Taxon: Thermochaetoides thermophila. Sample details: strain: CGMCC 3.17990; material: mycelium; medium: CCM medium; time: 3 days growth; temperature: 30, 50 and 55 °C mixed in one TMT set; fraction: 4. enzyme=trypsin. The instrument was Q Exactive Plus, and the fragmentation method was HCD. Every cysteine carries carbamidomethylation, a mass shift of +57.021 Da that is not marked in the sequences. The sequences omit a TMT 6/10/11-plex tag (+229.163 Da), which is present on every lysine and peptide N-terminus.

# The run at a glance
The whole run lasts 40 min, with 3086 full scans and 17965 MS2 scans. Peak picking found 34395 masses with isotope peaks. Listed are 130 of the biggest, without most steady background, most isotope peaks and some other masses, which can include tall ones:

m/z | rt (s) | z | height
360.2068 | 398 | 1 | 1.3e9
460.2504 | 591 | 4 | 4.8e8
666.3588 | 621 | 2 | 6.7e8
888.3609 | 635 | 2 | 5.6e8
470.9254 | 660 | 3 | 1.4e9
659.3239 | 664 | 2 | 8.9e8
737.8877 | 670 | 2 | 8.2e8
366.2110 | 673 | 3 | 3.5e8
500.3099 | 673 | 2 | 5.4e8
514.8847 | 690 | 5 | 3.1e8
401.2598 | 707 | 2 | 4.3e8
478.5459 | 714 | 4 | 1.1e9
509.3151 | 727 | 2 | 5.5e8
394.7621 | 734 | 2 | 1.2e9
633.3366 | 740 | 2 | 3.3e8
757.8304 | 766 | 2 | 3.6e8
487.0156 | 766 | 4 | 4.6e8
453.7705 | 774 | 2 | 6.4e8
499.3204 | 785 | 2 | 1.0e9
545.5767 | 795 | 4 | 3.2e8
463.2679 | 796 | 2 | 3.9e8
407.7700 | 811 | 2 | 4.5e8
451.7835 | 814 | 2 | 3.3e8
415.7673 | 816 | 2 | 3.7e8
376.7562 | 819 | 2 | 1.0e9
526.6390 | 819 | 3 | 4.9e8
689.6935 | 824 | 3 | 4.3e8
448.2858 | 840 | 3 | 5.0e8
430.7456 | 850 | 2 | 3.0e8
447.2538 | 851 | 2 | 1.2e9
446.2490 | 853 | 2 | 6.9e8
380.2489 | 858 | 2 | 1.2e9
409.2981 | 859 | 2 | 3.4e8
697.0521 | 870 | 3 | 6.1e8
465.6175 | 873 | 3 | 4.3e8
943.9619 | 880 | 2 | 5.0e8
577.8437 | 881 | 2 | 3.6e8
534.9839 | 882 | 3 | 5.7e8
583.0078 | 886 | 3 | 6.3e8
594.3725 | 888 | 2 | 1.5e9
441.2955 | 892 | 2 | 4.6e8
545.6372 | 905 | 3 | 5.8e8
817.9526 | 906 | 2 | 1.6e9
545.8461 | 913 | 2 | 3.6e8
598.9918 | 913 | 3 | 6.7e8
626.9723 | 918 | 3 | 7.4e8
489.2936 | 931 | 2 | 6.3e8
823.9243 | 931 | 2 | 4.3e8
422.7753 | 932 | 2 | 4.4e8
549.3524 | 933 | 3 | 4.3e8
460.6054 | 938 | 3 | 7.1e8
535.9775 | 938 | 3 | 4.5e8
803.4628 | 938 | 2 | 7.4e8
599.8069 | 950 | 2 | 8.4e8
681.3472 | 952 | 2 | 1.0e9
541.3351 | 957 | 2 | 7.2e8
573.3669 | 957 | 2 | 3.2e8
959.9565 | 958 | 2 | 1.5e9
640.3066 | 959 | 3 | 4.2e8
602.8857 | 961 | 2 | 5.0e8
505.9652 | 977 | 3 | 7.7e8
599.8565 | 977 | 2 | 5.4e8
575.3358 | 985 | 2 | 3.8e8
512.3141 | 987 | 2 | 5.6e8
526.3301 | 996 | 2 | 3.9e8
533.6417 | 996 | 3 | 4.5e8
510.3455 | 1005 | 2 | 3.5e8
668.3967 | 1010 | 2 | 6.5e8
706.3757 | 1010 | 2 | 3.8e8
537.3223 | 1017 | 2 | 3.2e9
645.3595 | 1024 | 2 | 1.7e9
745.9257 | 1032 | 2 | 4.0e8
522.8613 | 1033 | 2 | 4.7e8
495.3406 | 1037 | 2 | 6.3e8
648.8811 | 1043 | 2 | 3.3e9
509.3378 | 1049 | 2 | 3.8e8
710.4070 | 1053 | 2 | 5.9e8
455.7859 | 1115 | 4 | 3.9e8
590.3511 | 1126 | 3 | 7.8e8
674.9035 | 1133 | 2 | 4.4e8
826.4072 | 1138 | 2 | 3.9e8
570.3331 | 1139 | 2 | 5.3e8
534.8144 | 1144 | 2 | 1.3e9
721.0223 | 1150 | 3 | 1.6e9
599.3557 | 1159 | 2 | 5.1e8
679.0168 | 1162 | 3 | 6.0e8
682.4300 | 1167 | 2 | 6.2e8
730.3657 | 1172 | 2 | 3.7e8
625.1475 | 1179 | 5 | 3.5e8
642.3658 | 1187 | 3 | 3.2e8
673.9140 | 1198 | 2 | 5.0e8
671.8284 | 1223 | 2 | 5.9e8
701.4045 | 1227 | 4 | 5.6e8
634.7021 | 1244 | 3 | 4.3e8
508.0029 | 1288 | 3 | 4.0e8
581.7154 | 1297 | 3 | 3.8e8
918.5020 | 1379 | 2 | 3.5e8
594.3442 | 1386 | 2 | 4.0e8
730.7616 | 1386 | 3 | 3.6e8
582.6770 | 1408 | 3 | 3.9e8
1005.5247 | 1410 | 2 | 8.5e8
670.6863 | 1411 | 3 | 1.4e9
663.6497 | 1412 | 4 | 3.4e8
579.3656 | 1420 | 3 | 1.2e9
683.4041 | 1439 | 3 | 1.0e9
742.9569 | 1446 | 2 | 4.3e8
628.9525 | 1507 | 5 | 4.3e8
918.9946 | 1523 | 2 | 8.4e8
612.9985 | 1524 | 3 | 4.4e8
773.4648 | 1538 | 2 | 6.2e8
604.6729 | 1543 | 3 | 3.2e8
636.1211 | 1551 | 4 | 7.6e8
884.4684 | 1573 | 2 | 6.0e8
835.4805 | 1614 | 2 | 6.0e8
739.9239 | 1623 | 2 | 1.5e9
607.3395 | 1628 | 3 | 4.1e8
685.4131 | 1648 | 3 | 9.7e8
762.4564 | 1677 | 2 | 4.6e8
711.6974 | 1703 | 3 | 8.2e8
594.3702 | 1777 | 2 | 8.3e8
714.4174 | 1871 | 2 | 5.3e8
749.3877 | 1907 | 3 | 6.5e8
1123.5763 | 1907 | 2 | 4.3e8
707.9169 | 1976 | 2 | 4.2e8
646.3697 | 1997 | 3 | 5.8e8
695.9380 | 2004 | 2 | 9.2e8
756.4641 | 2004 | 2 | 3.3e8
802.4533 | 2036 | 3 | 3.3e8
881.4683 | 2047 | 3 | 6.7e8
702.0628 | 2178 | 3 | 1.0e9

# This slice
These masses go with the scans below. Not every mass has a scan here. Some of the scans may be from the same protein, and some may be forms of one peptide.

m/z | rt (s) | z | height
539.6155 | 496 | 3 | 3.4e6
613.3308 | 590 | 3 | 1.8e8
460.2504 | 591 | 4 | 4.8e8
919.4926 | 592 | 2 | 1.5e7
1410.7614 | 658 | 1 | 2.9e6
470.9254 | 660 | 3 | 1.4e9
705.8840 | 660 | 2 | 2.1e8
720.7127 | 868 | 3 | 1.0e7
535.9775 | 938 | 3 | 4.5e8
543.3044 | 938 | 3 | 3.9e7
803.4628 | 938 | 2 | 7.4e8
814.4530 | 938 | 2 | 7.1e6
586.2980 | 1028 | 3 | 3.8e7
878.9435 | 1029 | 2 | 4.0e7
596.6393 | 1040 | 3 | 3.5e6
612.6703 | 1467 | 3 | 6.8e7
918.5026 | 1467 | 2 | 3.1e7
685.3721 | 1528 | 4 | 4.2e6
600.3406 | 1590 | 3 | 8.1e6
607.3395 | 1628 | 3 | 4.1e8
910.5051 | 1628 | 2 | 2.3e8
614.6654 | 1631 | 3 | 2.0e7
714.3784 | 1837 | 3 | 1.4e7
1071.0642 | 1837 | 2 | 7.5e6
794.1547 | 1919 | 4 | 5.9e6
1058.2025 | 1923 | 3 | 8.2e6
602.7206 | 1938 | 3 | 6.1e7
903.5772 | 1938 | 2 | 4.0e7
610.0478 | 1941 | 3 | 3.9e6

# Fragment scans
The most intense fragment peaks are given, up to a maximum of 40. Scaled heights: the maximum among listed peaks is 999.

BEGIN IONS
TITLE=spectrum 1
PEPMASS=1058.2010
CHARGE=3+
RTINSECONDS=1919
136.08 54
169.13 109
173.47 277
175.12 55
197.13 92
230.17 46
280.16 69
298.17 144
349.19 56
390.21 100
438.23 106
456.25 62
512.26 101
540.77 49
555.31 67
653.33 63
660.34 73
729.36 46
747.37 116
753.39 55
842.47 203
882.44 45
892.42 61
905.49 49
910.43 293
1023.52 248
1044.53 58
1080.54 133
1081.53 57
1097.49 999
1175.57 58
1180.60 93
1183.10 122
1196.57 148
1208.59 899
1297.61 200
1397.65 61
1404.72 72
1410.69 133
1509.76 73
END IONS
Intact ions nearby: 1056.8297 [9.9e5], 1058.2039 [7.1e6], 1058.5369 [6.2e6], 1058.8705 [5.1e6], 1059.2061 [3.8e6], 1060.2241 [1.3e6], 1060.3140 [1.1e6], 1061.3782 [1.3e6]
ID: ETAESYLGQPVTSAVITVPAYFNDSQR
Confidence: 0.99
Alternatives: none
Annotation: 175.12 (y1) | 390.21 (y3) | 1097.49 (y9) | 1196.57 (y10) | 1297.61 (y11) | 1410.69 (y12) | 1509.76 (y13) | 660.34 (b4) | 747.37 (b5) | 910.43 (b6) | 1023.52 (b7) | 1080.54 (b8) | 1208.59 (b9) | 1404.72 (b11) | 729.36 (b5-H2O) | 892.42 (b6-H2O) | 882.44 (a6) | 1180.60 (a9) | 169.13 (int. PV-CO) | 197.13 (int. PV) | 280.16 (int. PVT-H2O) | 298.17 (int. PVT) | 456.25 (int. PVTSA) | 555.31 (int. PVTSAV) | 136.08 (imm Y) | 230.17 (whole tag)

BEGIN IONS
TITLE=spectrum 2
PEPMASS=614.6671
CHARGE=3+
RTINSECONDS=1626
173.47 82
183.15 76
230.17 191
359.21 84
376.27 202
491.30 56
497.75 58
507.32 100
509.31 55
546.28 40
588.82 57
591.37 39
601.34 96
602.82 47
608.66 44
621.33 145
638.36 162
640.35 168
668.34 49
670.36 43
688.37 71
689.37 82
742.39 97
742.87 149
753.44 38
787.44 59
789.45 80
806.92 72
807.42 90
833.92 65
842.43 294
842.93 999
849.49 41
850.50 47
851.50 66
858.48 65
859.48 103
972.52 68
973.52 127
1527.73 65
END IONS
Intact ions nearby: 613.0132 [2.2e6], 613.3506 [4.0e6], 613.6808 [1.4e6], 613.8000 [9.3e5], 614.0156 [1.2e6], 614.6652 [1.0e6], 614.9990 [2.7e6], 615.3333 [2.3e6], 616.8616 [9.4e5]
ID: not identified

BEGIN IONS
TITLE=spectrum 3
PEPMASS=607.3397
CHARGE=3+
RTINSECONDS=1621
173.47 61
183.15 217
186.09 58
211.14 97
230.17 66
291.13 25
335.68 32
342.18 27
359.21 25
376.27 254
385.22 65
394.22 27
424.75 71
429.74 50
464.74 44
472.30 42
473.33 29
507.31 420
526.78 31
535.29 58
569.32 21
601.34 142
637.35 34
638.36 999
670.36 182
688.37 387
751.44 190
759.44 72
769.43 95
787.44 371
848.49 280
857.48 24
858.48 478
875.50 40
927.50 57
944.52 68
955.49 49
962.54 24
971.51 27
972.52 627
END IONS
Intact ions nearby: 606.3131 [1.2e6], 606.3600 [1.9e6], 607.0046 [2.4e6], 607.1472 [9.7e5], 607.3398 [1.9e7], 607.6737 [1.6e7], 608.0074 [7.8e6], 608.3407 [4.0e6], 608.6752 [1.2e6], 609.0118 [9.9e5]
ID: ELESVANPIMMK
Confidence: 0.99
Alternatives: none
Annotation: 376.27 (y1) | 507.31 (y2) | 638.36 (y3) | 751.44 (y4) | 848.49 (y5) | 424.75 (y5²⁺) | 962.54 (y6) | 359.21 (b1) | 472.30 (b2) | 601.34 (b3) | 688.37 (b4) | 787.44 (b5) | 858.48 (b6) | 972.52 (b7) | 670.36 (b4-H2O) | 769.43 (b5-H2O) | 955.49 (b7-NH3) | 759.44 (a5) | 944.52 (a7) | 183.15 (int. PI-CO) | 186.09 (int. AN) | 211.14 (int. PI) | 342.18 (int. PIM) | 230.17 (whole tag)

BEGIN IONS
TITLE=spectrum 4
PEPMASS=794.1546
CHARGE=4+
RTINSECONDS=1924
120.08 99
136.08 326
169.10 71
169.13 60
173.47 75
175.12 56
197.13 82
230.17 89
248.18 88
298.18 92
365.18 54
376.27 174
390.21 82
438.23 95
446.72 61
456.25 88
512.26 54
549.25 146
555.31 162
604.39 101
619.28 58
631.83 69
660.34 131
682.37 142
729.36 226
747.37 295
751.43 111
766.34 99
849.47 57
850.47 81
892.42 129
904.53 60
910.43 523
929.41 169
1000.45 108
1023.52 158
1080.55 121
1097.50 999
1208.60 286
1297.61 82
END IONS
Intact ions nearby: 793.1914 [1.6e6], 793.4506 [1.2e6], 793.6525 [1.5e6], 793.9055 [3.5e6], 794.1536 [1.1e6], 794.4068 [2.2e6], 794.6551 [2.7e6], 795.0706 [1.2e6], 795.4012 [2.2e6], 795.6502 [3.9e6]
ID: ETAESYLGQPVTSAVITVPAYFNDSQR selected as M+1
Confidence: 0.99
Alternatives: none
Annotation: 175.12 (y1) | 390.21 (y3) | 619.28 (y5) | 766.34 (y6) | 929.41 (y7) | 1000.45 (y8) | 1097.50 (y9) | 549.25 (y9²⁺) | 1297.61 (y11) | 660.34 (b4) | 747.37 (b5) | 910.43 (b6) | 1023.52 (b7) | 1080.55 (b8) | 1208.60 (b9) | 729.36 (b5-H2O) | 892.42 (b6-H2O) | 169.10 (int. PA) | 169.13 (int. PV-CO) | 197.13 (int. PV) | 298.18 (int. PVT) | 456.25 (int. PVTSA) | 555.31 (int. PVTSAV) | 120.08 (imm F) | 136.08 (imm Y) | 230.17 (whole tag)

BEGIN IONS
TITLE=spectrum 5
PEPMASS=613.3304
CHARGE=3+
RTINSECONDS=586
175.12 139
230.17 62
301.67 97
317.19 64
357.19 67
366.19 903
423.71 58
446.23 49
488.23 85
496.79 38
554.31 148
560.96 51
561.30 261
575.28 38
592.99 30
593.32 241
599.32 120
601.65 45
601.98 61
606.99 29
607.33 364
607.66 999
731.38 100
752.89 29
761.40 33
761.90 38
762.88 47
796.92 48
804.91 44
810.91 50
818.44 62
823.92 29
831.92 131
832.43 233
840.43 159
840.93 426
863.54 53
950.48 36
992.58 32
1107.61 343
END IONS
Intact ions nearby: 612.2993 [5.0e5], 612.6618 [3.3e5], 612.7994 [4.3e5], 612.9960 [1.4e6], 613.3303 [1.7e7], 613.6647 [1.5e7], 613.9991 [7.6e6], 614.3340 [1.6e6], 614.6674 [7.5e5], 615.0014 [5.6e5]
ID: FKEEDEREAAR
Confidence: 0.99
Alternatives: none
Annotation: 175.12 (y1) | 317.19 (y3) | 446.23 (y4) | 301.67 (y5²⁺) | 731.38 (y6) | 366.19 (y6²⁺) | 423.71 (y7²⁺) | 488.23 (y8²⁺) | 863.54 (b3) | 992.58 (b4) | 496.79 (b4²⁺) | 1107.61 (b5) | 554.31 (b5²⁺) | 761.40 (b8²⁺) | 796.92 (b9²⁺) | 357.19 (y6-H2O²⁺) | 752.89 (b8-NH3²⁺) | 823.92 (b10-NH3²⁺) | 607.33 (prec-H2O³⁺) | 607.66 (prec-NH3³⁺) | 230.17 (whole tag) | 761.90 (b8²⁺ iso1)

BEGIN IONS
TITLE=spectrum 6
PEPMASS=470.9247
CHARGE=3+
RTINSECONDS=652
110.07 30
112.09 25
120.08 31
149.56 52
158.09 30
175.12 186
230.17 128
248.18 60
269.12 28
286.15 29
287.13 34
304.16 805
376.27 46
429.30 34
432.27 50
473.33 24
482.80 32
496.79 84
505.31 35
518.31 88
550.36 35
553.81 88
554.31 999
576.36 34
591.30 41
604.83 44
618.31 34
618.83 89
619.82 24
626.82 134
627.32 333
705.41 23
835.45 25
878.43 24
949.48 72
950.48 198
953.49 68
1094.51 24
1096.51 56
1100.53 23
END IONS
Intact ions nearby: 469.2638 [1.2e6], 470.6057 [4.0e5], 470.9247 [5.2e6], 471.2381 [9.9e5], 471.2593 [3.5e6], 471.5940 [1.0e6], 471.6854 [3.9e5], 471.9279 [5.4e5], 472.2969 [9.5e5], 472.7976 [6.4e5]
Against scan 5, this peptide measures about 427.22 Da lighter. Shared peaks include scan 5's b4²⁺, b5²⁺ and y1. Moved by the same mass: that scan's y6 to 304.16 (y2 here).
ID: FKEEDER
Confidence: 0.98
Alternatives: none
Annotation: 175.12 (y1) | 304.16 (y2) | 432.27 (b3²⁺) | 496.79 (b4²⁺) | 554.31 (b5²⁺) | 618.83 (b6²⁺) | 158.09 (y1-NH3) | 286.15 (y2-H2O) | 287.13 (y2-NH3) | 112.09 (imm R-NH3) | 120.08 (imm F) | 230.17 (whole tag)

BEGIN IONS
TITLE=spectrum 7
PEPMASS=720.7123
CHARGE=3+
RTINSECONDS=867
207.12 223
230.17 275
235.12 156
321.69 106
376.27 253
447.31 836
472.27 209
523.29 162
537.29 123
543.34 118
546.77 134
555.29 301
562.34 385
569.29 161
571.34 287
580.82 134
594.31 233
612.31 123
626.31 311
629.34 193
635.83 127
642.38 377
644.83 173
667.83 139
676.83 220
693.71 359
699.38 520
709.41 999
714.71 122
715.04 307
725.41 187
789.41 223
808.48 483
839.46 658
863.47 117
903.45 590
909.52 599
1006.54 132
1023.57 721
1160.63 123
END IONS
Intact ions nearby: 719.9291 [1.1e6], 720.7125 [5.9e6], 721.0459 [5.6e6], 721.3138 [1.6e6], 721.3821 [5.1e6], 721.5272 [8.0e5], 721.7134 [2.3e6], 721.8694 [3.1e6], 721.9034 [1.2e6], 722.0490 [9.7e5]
ID: NQVAM[Oxidation]NPHNTVFDAK
Confidence: 0.99
Alternatives: none
Annotation: 376.27 (y1) | 447.31 (y2) | 562.34 (y3) | 709.41 (y4) | 808.48 (y5) | 909.52 (y6) | 1023.57 (y7) | 1160.63 (y8) | 580.82 (y8²⁺) | 629.34 (y9²⁺) | 472.27 (b2) | 571.34 (b3) | 642.38 (b4) | 789.41 (b5) | 903.45 (b6) | 569.29 (b8²⁺) | 626.31 (b9²⁺) | 676.83 (b10²⁺) | 1006.54 (y7-NH3) | 725.41 (b5-CH4SO) | 839.46 (b6-CH4SO) | 667.83 (b10-H2O²⁺) | 543.34 (a3) | 699.38 (prec-CH4SO³⁺) | 714.71 (prec-H2O³⁺) | 715.04 (prec-NH3³⁺) | 207.12 (int. PH-CO) | 235.12 (int. PH) | 230.17 (whole tag)

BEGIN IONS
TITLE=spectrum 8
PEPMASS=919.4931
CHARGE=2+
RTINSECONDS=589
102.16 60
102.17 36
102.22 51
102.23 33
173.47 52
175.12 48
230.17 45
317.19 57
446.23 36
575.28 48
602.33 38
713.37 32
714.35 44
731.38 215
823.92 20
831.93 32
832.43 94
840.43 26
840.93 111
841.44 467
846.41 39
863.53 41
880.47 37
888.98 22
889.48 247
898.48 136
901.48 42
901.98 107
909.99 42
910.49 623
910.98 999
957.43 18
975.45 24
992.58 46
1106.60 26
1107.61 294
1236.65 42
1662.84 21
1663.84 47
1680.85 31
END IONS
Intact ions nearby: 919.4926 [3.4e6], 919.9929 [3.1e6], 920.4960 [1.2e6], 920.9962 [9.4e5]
The same neutral mass as scan 5, in a different charge state and at about the same time. Recurring here: that scan's b3, b4, b5, y1, y3, y4 and y6.
ID: FKEEDEREAAR
Confidence: 0.99
Alternatives: none
Annotation: 175.12 (y1) | 317.19 (y3) | 446.23 (y4) | 602.33 (y5) | 731.38 (y6) | 846.41 (y7) | 975.45 (y8) | 863.53 (b3) | 992.58 (b4) | 1107.61 (b5) | 1236.65 (b6) | 832.43 (b10²⁺) | 713.37 (y6-H2O) | 714.35 (y6-NH3) | 957.43 (y8-H2O) | 823.92 (b10-NH3²⁺) | 910.49 (prec-H2O²⁺) | 910.98 (prec-NH3²⁺) | 230.17 (whole tag)

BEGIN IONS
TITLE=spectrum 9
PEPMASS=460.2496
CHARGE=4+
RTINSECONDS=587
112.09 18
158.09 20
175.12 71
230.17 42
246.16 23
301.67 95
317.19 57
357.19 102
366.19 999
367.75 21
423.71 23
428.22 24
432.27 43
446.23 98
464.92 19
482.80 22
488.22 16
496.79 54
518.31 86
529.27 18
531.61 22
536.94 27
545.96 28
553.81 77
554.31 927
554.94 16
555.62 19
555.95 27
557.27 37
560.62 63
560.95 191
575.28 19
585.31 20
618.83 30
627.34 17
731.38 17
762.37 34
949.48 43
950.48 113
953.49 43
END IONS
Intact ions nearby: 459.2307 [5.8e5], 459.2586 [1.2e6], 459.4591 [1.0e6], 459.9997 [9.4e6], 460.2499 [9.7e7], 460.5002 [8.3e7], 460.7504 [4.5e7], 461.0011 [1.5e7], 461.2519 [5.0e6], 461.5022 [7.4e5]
Same neutral mass as scan 5, at another charge and at about the same time. The peaks in common include scan 5's y1, y3, y4, y5²⁺, y6, y6²⁺, y7²⁺ and y8²⁺.
ID: FKEEDEREAAR
Confidence: 0.99
Alternatives: none
Annotation: 175.12 (y1) | 246.16 (y2) | 317.19 (y3) | 446.23 (y4) | 301.67 (y5²⁺) | 731.38 (y6) | 366.19 (y6²⁺) | 423.71 (y7²⁺) | 488.22 (y8²⁺) | 367.75 (b2²⁺) | 432.27 (b3²⁺) | 496.79 (b4²⁺) | 554.31 (b5²⁺) | 618.83 (b6²⁺) | 464.92 (b7³⁺) | 531.61 (b9³⁺) | 158.09 (y1-NH3) | 428.22 (y4-H2O) | 585.31 (y5-NH3) | 357.19 (y6-H2O²⁺) | 112.09 (imm R-NH3) | 230.17 (whole tag)

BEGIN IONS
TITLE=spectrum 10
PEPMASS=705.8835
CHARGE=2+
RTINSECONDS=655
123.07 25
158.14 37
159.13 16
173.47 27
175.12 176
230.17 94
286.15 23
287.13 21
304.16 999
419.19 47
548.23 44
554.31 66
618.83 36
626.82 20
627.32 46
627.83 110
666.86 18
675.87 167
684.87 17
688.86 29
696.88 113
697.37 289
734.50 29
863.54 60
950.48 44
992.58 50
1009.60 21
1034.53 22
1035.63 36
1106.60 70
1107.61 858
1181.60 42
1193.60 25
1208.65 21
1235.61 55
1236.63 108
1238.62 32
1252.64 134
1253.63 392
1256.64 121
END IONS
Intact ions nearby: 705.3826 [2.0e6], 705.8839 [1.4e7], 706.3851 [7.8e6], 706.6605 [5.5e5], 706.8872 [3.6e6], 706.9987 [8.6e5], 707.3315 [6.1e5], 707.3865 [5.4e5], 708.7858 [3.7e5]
The same neutral mass as scan 6, in a different charge state and at about the same time. Shared peaks include scan 6's b5²⁺, b6²⁺, y1 and y2.
ID: FKEEDER
Confidence: 0.99
Alternatives: none
Annotation: 175.12 (y1) | 304.16 (y2) | 419.19 (y3) | 548.23 (y4) | 1034.53 (y6) | 734.50 (b2) | 863.54 (b3) | 992.58 (b4) | 1107.61 (b5) | 554.31 (b5²⁺) | 618.83 (b6²⁺) | 286.15 (y2-H2O) | 287.13 (y2-NH3) | 696.88 (prec-H2O²⁺) | 697.37 (prec-NH3²⁺) | 230.17 (whole tag)

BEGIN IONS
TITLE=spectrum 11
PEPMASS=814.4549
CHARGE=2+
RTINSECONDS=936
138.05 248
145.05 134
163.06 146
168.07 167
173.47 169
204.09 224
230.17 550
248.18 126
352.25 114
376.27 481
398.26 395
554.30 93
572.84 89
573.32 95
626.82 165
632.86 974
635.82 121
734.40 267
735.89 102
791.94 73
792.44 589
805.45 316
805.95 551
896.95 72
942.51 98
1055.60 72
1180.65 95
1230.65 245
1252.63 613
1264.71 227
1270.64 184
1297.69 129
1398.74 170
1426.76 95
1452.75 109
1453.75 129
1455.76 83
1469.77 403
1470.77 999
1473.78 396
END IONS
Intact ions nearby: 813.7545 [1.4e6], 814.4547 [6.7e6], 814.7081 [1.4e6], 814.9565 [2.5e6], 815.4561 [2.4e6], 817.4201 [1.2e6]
ID: TNQITITNDK with a sodium ion in place of a proton (+21.982 Da) (unlocalised)
Confidence: 0.40
Alternatives: none
Annotation: 376.27 (y1) | 942.51 (y6) | 1055.60 (y7) | 1297.69 (y9) | 573.32 (b3) | 1252.63 (b9) | 805.45 (prec-H2O²⁺) | 805.95 (prec-NH3²⁺) | 230.17 (whole tag)

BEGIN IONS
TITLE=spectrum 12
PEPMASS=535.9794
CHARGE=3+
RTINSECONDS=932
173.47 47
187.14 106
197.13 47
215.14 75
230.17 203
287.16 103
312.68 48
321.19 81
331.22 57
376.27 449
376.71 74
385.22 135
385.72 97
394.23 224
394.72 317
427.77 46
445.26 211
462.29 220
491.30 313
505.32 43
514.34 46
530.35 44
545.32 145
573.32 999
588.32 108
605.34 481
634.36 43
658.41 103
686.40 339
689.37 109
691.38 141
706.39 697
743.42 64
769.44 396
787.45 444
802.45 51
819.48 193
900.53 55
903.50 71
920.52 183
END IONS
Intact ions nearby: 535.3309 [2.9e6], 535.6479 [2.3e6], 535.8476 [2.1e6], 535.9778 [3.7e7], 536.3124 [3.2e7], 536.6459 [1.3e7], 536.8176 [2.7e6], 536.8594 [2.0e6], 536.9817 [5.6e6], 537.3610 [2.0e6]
ID: TNQITITNDK
Confidence: 0.99
Alternatives: none
Annotation: 376.27 (y1) | 491.30 (y2) | 605.34 (y3) | 706.39 (y4) | 819.48 (y5) | 920.52 (y6) | 331.22 (b1) | 445.26 (b2) | 573.32 (b3) | 686.40 (b4) | 787.45 (b5) | 900.53 (b6) | 588.32 (y3-NH3) | 689.37 (y4-NH3) | 802.45 (y5-NH3) | 903.50 (y6-NH3) | 769.44 (b5-H2O) | 545.32 (a3) | 658.41 (a4) | 187.14 (int. IT-CO) | 197.13 (int. IT-H2O) | 215.14 (int. IT) | 230.17 (whole tag)

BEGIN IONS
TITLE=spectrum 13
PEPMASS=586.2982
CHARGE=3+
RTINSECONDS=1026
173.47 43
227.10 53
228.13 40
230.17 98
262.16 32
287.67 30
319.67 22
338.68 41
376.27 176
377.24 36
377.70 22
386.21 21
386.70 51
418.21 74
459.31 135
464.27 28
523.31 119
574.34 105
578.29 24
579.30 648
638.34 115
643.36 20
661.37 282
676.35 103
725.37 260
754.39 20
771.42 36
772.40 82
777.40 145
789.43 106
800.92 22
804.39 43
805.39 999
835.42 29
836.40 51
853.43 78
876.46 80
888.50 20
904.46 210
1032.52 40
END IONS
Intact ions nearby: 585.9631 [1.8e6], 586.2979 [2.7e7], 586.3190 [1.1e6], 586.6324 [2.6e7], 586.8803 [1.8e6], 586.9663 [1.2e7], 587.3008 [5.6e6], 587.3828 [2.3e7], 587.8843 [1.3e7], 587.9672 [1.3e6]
ID: FSDPEVQSDM[Oxidation]K
Confidence: 0.99
Alternatives: none
Annotation: 376.27 (y1) | 523.31 (y2) | 262.16 (y2²⁺) | 638.34 (y3) | 319.67 (y3²⁺) | 725.37 (y4) | 853.43 (y5) | 377.24 (b1) | 464.27 (b2) | 579.30 (b3) | 676.35 (b4) | 805.39 (b5) | 904.46 (b6) | 1032.52 (b7) | 459.31 (y2-CH4SO) | 574.34 (y3-CH4SO) | 287.67 (y3-CH4SO²⁺) | 661.37 (y4-CH4SO) | 789.43 (y5-CH4SO) | 835.42 (y5-H2O) | 836.40 (y5-NH3) | 418.21 (y5-H2O²⁺) | 888.50 (y6-CH4SO) | 777.40 (a5) | 876.46 (a6) | 227.10 (int. PE) | 228.13 (int. VQ) | 230.17 (whole tag)

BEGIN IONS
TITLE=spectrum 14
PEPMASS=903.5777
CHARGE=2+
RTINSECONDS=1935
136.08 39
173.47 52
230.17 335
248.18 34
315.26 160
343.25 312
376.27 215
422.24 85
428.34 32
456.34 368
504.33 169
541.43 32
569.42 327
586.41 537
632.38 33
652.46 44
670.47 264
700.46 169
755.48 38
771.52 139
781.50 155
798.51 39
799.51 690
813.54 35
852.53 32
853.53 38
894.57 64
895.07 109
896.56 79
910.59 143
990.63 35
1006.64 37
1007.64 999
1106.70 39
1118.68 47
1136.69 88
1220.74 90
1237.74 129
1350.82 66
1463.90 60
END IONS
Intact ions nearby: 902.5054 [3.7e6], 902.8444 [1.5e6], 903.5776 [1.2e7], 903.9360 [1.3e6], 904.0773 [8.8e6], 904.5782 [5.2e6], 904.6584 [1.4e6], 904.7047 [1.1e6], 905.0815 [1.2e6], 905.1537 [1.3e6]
ID: ILLTEPPLNPLK
Confidence: 0.99
Alternatives: none
Annotation: 376.27 (y1) | 586.41 (y3) | 700.46 (y4) | 813.54 (y5) | 910.59 (y6) | 1007.64 (y7) | 504.33 (y7²⁺) | 1136.69 (y8) | 1237.74 (y9) | 1350.82 (y10) | 1463.90 (y11) | 343.25 (b1) | 456.34 (b2) | 569.42 (b3) | 670.47 (b4) | 799.51 (b5) | 896.56 (b6) | 1106.70 (b8) | 1220.74 (b9) | 990.63 (y7-NH3) | 1118.68 (y8-H2O) | 652.46 (b4-H2O) | 781.50 (b5-H2O) | 315.26 (a1) | 428.34 (a2) | 541.43 (a3) | 771.52 (a5) | 894.57 (prec-H2O²⁺) | 895.07 (prec-NH3²⁺) | 422.24 (int. PPLN) | 632.38 (int. PPLNPL) | 230.17 (whole tag)

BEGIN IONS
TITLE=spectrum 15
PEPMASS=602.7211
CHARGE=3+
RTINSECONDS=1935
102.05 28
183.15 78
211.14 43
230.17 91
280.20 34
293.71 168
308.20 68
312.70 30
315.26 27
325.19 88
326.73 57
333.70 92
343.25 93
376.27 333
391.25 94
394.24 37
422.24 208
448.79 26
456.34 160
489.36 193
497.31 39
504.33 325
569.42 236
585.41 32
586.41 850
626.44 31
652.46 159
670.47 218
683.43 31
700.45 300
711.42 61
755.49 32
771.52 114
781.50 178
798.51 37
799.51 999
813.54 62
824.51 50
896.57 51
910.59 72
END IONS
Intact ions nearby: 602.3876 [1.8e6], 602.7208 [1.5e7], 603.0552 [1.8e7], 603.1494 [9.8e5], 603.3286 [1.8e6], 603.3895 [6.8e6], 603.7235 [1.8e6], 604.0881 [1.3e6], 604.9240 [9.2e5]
Same neutral mass as scan 14, in a different charge state and at about the same time. Shared peaks include scan 14's b5, b6, y1, y3, y4, y5, y6 and y7²⁺.
ID: ILLTEPPLNPLK
Confidence: 0.99
Alternatives: none
Annotation: 376.27 (y1) | 489.36 (y2) | 586.41 (y3) | 293.71 (y3²⁺) | 700.45 (y4) | 813.54 (y5) | 910.59 (y6) | 504.33 (y7²⁺) | 343.25 (b1) | 456.34 (b2) | 569.42 (b3) | 670.47 (b4) | 799.51 (b5) | 896.57 (b6) | 683.43 (y4-NH3) | 652.46 (b4-H2O) | 781.50 (b5-H2O) | 315.26 (a1) | 771.52 (a5) | 183.15 (int. PL-CO) | 211.14 (int. PL) | 308.20 (int. PPL) | 325.19 (int. PLN) | 422.24 (int. PPLN) | 102.05 (imm E) | 230.17 (whole tag)

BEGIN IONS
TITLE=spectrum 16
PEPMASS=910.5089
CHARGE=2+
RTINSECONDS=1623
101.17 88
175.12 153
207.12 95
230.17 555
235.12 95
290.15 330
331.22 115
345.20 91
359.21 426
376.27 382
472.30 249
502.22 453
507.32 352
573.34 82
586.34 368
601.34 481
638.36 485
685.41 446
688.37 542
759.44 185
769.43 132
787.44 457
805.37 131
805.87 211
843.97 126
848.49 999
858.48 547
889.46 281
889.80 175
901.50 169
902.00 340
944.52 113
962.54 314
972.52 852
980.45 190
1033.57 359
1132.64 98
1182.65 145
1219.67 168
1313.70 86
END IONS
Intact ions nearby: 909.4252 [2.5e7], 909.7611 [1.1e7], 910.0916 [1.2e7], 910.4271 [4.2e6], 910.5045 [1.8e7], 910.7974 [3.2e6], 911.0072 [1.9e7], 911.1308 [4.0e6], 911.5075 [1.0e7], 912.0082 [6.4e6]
Same neutral mass as scan 3, at another charge and at about the same time. Shared peaks include that scan's b5, b6, b7, y1, y2, y3, y5 and y6.
ID: ELESVANPIMMK
Confidence: 0.99
Alternatives: none
Annotation: 376.27 (y1) | 507.32 (y2) | 638.36 (y3) | 848.49 (y5) | 962.54 (y6) | 1033.57 (y7) | 1132.64 (y8) | 1219.67 (y9) | 359.21 (b1) | 472.30 (b2) | 601.34 (b3) | 688.37 (b4) | 787.44 (b5) | 858.48 (b6) | 972.52 (b7) | 1182.65 (b9) | 1313.70 (b10) | 769.43 (b5-H2O) | 331.22 (a1) | 573.34 (a3) | 759.44 (a5) | 944.52 (a7) | 901.50 (prec-H2O²⁺) | 902.00 (prec-NH3²⁺) | 230.17 (whole tag)

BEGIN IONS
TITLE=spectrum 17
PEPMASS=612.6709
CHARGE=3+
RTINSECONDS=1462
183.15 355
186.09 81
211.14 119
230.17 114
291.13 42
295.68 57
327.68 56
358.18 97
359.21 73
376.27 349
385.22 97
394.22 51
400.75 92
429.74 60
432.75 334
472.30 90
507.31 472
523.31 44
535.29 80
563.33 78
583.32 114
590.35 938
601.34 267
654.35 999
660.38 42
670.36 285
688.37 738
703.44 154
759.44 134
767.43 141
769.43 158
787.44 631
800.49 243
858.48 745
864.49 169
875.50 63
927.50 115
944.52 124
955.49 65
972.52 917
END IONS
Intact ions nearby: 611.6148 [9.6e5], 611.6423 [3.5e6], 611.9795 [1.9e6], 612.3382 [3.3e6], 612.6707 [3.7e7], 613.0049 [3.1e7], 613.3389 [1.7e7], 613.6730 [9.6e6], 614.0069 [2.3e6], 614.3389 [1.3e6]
Relative to scan 16, this peptide measures about 15.99 Da heavier. Recurring here: that scan's b2, b3, b4, b5, b6, b7, y1 and y2. Moved by the same mass: that scan's y3 to 654.35, y5 to 864.49.
ID: ELESVANPIM[Oxidation]MK
Confidence: 0.85
Alternatives: ELESVANPIMM[Oxidation]K (prob. 0.10)
The doubt is over which residue is modified.
Annotation under the best match: 376.27 (y1) | 507.31 (y2) | 654.35 (y3) | 327.68 (y3²⁺) | 767.43 (y4) | 864.49 (y5) | 432.75 (y5²⁺) | 359.21 (b1) | 472.30 (b2) | 601.34 (b3) | 688.37 (b4) | 787.44 (b5) | 858.48 (b6) | 972.52 (b7) | 590.35 (y3-CH4SO) | 295.68 (y3-CH4SO²⁺) | 703.44 (y4-CH4SO) | 800.49 (y5-CH4SO) | 400.75 (y5-CH4SO²⁺) | 670.36 (b4-H2O) | 769.43 (b5-H2O) | 955.49 (b7-NH3) | 660.38 (a4) | 759.44 (a5) | 944.52 (a7) | 183.15 (int. PI-CO) | 186.09 (int. AN) | 211.14 (int. PI) | 358.18 (int. PIM[Oxidation]) | 230.17 (whole tag)

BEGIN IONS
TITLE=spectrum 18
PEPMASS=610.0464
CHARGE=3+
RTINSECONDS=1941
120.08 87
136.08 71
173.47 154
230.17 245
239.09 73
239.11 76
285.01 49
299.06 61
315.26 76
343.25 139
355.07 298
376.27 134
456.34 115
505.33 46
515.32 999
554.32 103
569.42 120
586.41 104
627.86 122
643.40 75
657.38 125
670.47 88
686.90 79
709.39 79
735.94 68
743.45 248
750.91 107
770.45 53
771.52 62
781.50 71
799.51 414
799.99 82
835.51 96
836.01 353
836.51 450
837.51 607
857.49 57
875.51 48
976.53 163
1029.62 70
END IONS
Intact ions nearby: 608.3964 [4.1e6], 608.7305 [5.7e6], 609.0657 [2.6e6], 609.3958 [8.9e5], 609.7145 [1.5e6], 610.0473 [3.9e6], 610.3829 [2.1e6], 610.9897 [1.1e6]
ID: unknown

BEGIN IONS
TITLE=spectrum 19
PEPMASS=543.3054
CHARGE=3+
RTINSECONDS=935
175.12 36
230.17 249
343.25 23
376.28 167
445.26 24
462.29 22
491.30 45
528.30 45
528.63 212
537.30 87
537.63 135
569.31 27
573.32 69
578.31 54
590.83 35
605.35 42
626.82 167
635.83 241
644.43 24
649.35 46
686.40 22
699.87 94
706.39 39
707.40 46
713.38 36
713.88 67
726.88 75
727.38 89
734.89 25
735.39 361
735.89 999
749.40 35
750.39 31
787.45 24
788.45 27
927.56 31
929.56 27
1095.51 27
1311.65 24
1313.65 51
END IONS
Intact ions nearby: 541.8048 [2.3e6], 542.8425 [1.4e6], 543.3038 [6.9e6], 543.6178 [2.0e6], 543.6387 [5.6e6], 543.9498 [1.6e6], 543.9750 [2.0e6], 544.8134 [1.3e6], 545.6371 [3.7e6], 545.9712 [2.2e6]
ID: unknown

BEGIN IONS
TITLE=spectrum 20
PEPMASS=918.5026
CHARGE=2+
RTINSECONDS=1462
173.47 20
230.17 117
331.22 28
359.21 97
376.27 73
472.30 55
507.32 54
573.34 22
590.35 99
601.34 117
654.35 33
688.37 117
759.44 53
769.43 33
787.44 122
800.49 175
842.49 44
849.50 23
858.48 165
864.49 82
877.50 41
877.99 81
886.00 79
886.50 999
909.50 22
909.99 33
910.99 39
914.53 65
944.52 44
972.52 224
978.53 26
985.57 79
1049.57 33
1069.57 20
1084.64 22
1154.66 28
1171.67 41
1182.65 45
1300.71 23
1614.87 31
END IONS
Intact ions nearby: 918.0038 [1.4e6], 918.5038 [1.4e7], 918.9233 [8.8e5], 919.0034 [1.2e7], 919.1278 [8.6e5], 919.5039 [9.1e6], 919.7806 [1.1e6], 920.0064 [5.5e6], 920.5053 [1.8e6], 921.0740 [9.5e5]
The same neutral mass as scan 17, at another charge and at about the same time. The peaks in common include scan 17's b4, b5, b6, b7, y1, y2, y3 and y5.
ID: ELESVANPIM[Oxidation]MK
Confidence: 0.98
Alternatives: none
Annotation: 376.27 (y1) | 507.32 (y2) | 654.35 (y3) | 864.49 (y5) | 978.53 (y6) | 1049.57 (y7) | 359.21 (b1) | 472.30 (b2) | 601.34 (b3) | 688.37 (b4) | 787.44 (b5) | 858.48 (b6) | 972.52 (b7) | 1069.57 (b8) | 1182.65 (b9) | 590.35 (y3-CH4SO) | 800.49 (y5-CH4SO) | 914.53 (y6-CH4SO) | 985.57 (y7-CH4SO) | 1084.64 (y8-CH4SO) | 1171.67 (y9-CH4SO) | 1300.71 (y10-CH4SO) | 769.43 (b5-H2O) | 331.22 (a1) | 573.34 (a3) | 759.44 (a5) | 944.52 (a7) | 1154.66 (a9) | 886.50 (prec-CH4SO²⁺) | 909.50 (prec-H2O²⁺) | 909.99 (prec-NH3²⁺) | 230.17 (whole tag)

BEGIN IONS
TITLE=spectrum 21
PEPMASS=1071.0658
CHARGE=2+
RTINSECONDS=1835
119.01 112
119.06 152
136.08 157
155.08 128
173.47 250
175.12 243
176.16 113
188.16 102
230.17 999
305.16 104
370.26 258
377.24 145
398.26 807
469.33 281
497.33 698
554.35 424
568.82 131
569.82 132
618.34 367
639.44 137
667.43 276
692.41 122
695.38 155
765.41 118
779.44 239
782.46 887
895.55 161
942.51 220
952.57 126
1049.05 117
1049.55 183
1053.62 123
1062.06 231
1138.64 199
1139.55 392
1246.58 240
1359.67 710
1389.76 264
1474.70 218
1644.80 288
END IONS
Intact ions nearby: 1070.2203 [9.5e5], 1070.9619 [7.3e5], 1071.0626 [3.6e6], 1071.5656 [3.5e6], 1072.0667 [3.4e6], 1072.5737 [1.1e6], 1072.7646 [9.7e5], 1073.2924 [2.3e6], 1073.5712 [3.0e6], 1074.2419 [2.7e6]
ID: PAVGIDLGTTYSCVGVFR
Confidence: 0.99
Alternatives: none
Annotation: 175.12 (y1) | 1246.58 (y11) | 1359.67 (y12) | 1474.70 (y13) | 1644.80 (y15) | 398.26 (b2) | 497.33 (b3) | 554.35 (b4) | 667.43 (b5) | 782.46 (b6) | 895.55 (b7) | 952.57 (b8) | 1053.62 (b9) | 305.16 (y2-NH3) | 370.26 (a2) | 469.33 (a3) | 639.44 (a5) | 1062.06 (prec-H2O²⁺) | 136.08 (imm Y) | 230.17 (whole tag)

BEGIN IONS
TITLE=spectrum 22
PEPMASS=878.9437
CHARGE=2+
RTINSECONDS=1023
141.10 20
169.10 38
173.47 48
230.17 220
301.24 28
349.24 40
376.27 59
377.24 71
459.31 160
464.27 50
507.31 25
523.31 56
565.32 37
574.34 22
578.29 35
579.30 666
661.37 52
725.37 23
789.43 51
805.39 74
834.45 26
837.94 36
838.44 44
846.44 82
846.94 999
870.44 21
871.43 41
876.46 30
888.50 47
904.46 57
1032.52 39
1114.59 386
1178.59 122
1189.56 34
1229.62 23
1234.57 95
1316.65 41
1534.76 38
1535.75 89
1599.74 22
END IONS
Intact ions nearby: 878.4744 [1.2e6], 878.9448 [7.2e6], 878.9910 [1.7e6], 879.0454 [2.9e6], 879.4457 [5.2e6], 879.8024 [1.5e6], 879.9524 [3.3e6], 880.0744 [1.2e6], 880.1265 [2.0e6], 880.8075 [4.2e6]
Same neutral mass as scan 13, at another charge and at about the same time. Shared peaks include that scan's b2, b3, b5, b6, b7, y1, y2 and y4.
ID: FSDPEVQSDM[Oxidation]K
Confidence: 0.99
Alternatives: none
Annotation: 376.27 (y1) | 523.31 (y2) | 725.37 (y4) | 1178.59 (y8) | 377.24 (b1) | 464.27 (b2) | 579.30 (b3) | 805.39 (b5) | 904.46 (b6) | 1032.52 (b7) | 1234.57 (b9) | 459.31 (y2-CH4SO) | 574.34 (y3-CH4SO) | 661.37 (y4-CH4SO) | 789.43 (y5-CH4SO) | 888.50 (y6-CH4SO) | 1114.59 (y8-CH4SO) | 1229.62 (y9-CH4SO) | 1316.65 (y10-CH4SO) | 349.24 (a1) | 876.46 (a6) | 846.94 (prec-CH4SO²⁺) | 870.44 (prec-NH3²⁺) | 230.17 (whole tag)

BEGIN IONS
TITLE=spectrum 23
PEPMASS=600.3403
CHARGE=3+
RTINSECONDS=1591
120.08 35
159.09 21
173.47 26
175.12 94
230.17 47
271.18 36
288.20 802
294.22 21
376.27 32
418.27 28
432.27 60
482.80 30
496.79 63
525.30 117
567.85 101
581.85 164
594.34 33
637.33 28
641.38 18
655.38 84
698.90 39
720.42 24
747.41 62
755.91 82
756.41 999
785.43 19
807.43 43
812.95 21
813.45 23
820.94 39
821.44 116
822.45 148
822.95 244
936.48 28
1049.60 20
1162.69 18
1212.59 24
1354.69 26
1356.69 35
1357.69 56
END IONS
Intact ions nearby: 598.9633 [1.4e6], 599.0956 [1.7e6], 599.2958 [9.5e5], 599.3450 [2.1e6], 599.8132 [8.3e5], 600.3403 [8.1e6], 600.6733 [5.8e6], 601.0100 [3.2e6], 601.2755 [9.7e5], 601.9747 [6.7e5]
ID: KFEEGIFSDLR
Confidence: 0.99
Alternatives: none
Annotation: 175.12 (y1) | 288.20 (y2) | 637.33 (y5) | 807.43 (y7) | 936.48 (y8) | 1212.59 (y10) | 294.22 (b1²⁺) | 432.27 (b3²⁺) | 496.79 (b4²⁺) | 1049.60 (b5) | 525.30 (b5²⁺) | 1162.69 (b6) | 581.85 (b6²⁺) | 655.38 (b7²⁺) | 698.90 (b8²⁺) | 756.41 (b9²⁺) | 812.95 (b10²⁺) | 271.18 (y2-NH3) | 747.41 (b9-H2O²⁺) | 594.34 (prec-H2O³⁺) | 120.08 (imm F) | 230.17 (whole tag) | 813.45 (b10²⁺ iso1)

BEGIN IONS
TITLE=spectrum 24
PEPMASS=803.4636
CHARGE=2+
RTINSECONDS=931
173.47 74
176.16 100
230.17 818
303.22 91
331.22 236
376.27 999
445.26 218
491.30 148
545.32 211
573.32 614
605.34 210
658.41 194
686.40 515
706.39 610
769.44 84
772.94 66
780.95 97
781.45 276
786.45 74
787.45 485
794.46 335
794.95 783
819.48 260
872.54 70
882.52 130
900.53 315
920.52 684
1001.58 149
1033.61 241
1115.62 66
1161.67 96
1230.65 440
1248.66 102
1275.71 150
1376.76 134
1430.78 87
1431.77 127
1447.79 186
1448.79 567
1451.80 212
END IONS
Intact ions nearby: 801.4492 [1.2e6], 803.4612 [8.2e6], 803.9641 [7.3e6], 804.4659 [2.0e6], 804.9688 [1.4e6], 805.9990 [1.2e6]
The same neutral mass as scan 12, in a different charge state and at about the same time. Recurring here: scan 12's b5, b6, y1, y2, y3, y4, y5 and y6.
ID: TNQITITNDK
Confidence: 0.99
Alternatives: none
Annotation: 376.27 (y1) | 491.30 (y2) | 605.34 (y3) | 706.39 (y4) | 819.48 (y5) | 920.52 (y6) | 1033.61 (y7) | 1161.67 (y8) | 1275.71 (y9) | 331.22 (b1) | 445.26 (b2) | 573.32 (b3) | 686.40 (b4) | 787.45 (b5) | 900.53 (b6) | 1001.58 (b7) | 1115.62 (b8) | 1230.65 (b9) | 769.44 (b5-H2O) | 882.52 (b6-H2O) | 303.22 (a1) | 545.32 (a3) | 658.41 (a4) | 872.54 (a6) | 794.46 (prec-H2O²⁺) | 794.95 (prec-NH3²⁺) | 230.17 (whole tag)

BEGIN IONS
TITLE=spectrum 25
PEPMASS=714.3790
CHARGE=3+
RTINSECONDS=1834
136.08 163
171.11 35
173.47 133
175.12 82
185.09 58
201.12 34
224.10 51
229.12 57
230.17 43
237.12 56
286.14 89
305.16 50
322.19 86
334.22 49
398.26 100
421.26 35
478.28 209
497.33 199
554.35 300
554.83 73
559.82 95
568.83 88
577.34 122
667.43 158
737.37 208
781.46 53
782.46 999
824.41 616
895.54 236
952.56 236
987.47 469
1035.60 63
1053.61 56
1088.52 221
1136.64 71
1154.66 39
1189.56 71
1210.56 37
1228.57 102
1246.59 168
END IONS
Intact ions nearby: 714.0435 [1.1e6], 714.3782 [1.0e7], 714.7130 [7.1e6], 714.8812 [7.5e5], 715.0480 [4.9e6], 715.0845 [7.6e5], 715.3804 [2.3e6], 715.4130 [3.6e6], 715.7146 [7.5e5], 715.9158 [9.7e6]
Same neutral mass as scan 21, at another charge and at about the same time. Shared peaks include scan 21's b4, b5, b6, b7, b8, b9, y1 and y11.
ID: PAVGIDLGTTYSCVGVFR
Confidence: 0.99
Alternatives: none
Annotation: 175.12 (y1) | 322.19 (y2) | 421.26 (y3) | 478.28 (y4) | 577.34 (y5) | 737.37 (y6) | 824.41 (y7) | 987.47 (y8) | 1088.52 (y9) | 1189.56 (y10) | 1246.59 (y11) | 398.26 (b2) | 497.33 (b3) | 554.35 (b4) | 667.43 (b5) | 782.46 (b6) | 895.54 (b7) | 952.56 (b8) | 1053.61 (b9) | 1154.66 (b10) | 305.16 (y2-NH3) | 1228.57 (y11-H2O) | 1035.60 (b9-H2O) | 1136.64 (b10-H2O) | 171.11 (int. AV) | 201.12 (int. ID-CO) | 229.12 (int. ID) | 286.14 (int. GID) | 136.08 (imm Y) | 230.17 (whole tag)

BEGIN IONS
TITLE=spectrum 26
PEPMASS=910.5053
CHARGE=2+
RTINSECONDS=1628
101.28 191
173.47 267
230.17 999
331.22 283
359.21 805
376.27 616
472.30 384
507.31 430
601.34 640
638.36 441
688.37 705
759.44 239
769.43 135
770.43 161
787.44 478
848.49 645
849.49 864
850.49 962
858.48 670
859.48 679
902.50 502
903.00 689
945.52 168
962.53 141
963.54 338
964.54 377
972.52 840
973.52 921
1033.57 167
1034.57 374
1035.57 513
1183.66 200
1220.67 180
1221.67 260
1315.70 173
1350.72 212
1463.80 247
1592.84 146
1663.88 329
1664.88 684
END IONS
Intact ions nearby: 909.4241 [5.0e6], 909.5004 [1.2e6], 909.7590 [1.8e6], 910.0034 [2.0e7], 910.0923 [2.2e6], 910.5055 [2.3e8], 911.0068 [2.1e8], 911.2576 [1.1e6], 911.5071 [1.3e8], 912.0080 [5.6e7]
Same neutral mass as scan 3, at another charge and at about the same time. Recurring here: that scan's b5, b6, b7, y1, y2, y3, y5 and y6.
ID: ELESVANPIMMK
Confidence: 0.99
Alternatives: none
Annotation: 376.27 (y1) | 507.31 (y2) | 638.36 (y3) | 848.49 (y5) | 962.53 (y6) | 1033.57 (y7) | 359.21 (b1) | 472.30 (b2) | 601.34 (b3) | 688.37 (b4) | 787.44 (b5) | 858.48 (b6) | 972.52 (b7) | 769.43 (b5-H2O) | 331.22 (a1) | 759.44 (a5) | 230.17 (whole tag) | 859.48 (b6 iso1) | 973.52 (b7 iso1)

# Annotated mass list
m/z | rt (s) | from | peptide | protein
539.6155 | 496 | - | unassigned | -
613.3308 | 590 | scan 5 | FKEEDEREAAR | Heat shock protein 70-like protein (G0RYP6)
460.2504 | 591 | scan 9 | FKEEDEREAAR | Heat shock protein 70-like protein (G0RYP6)
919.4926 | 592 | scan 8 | FKEEDEREAAR | Heat shock protein 70-like protein (G0RYP6)
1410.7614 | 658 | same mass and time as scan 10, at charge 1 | FKEEDER | Heat shock protein 70-like protein (G0RYP6)
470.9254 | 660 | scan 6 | FKEEDER | Heat shock protein 70-like protein (G0RYP6)
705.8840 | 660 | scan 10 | FKEEDER | Heat shock protein 70-like protein (G0RYP6)
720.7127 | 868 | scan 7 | NQVAM[Oxidation]NPHNTVFDAK | Heat shock protein 70-like protein (G0RYP6)
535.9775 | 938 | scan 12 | TNQITITNDK | Heat shock protein 70-like protein (G0RYP6)
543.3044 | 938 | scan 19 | unassigned | -
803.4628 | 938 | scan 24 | TNQITITNDK | Heat shock protein 70-like protein (G0RYP6)
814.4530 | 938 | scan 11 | TNQITITNDK + a sodium ion in place of a proton (+21.982 Da) (site open) (only a guess) | Heat shock protein 70-like protein (G0RYP6), if the peptide is right
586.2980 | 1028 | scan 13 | FSDPEVQSDM[Oxidation]K | Heat shock protein 70-like protein (G0RYP6)
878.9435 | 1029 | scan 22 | FSDPEVQSDM[Oxidation]K | Heat shock protein 70-like protein (G0RYP6)
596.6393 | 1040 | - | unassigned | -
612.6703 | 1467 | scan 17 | ELESVANPIM[Oxidation]MK (site uncertain) | Heat shock protein 70-like protein (G0RYP6)
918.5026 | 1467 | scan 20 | ELESVANPIM[Oxidation]MK | Heat shock protein 70-like protein (G0RYP6)
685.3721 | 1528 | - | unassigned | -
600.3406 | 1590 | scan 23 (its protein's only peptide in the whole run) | KFEEGIFSDLR | Transcription factor MST12 (G0S5F5) (rests on one peptide)
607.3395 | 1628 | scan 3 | ELESVANPIMMK | Heat shock protein 70-like protein (G0RYP6)
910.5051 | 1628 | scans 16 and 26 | ELESVANPIMMK | Heat shock protein 70-like protein (G0RYP6)
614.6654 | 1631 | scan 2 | unassigned | -
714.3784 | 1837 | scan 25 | PAVGIDLGTTYSCVGVFR | Heat shock protein 70-like protein (G0RYP6)
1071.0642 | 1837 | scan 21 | PAVGIDLGTTYSCVGVFR | Heat shock protein 70-like protein (G0RYP6)
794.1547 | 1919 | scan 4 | ETAESYLGQPVTSAVITVPAYFNDSQR selected as M+1 | Heat shock protein 70-like protein (G0RYP6)
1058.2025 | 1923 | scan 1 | ETAESYLGQPVTSAVITVPAYFNDSQR | Heat shock protein 70-like protein (G0RYP6)
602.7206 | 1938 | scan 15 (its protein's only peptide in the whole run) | ILLTEPPLNPLK | Actin-related protein 2 (G0SAD3) (rests on one peptide)
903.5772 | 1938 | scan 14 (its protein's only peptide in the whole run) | ILLTEPPLNPLK | Actin-related protein 2 (G0SAD3) (rests on one peptide)
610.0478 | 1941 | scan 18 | unassigned | -

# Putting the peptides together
- Scans 1, 3, 4, 5, 6, 7, 8, 9, 10, 12, 13, 16, 17, 20, 21, 22, 24, 25 and 26: 8 peptides of Heat shock protein 70-like protein (CTHT_0007430, G0RYP6, Chaetomium thermophilum). These scans cover residues 3-20, 55-69, 76-86, 127-153, 497-506, 524-534 and 597-608 of its 649 residues. Scan 11 may belong here too.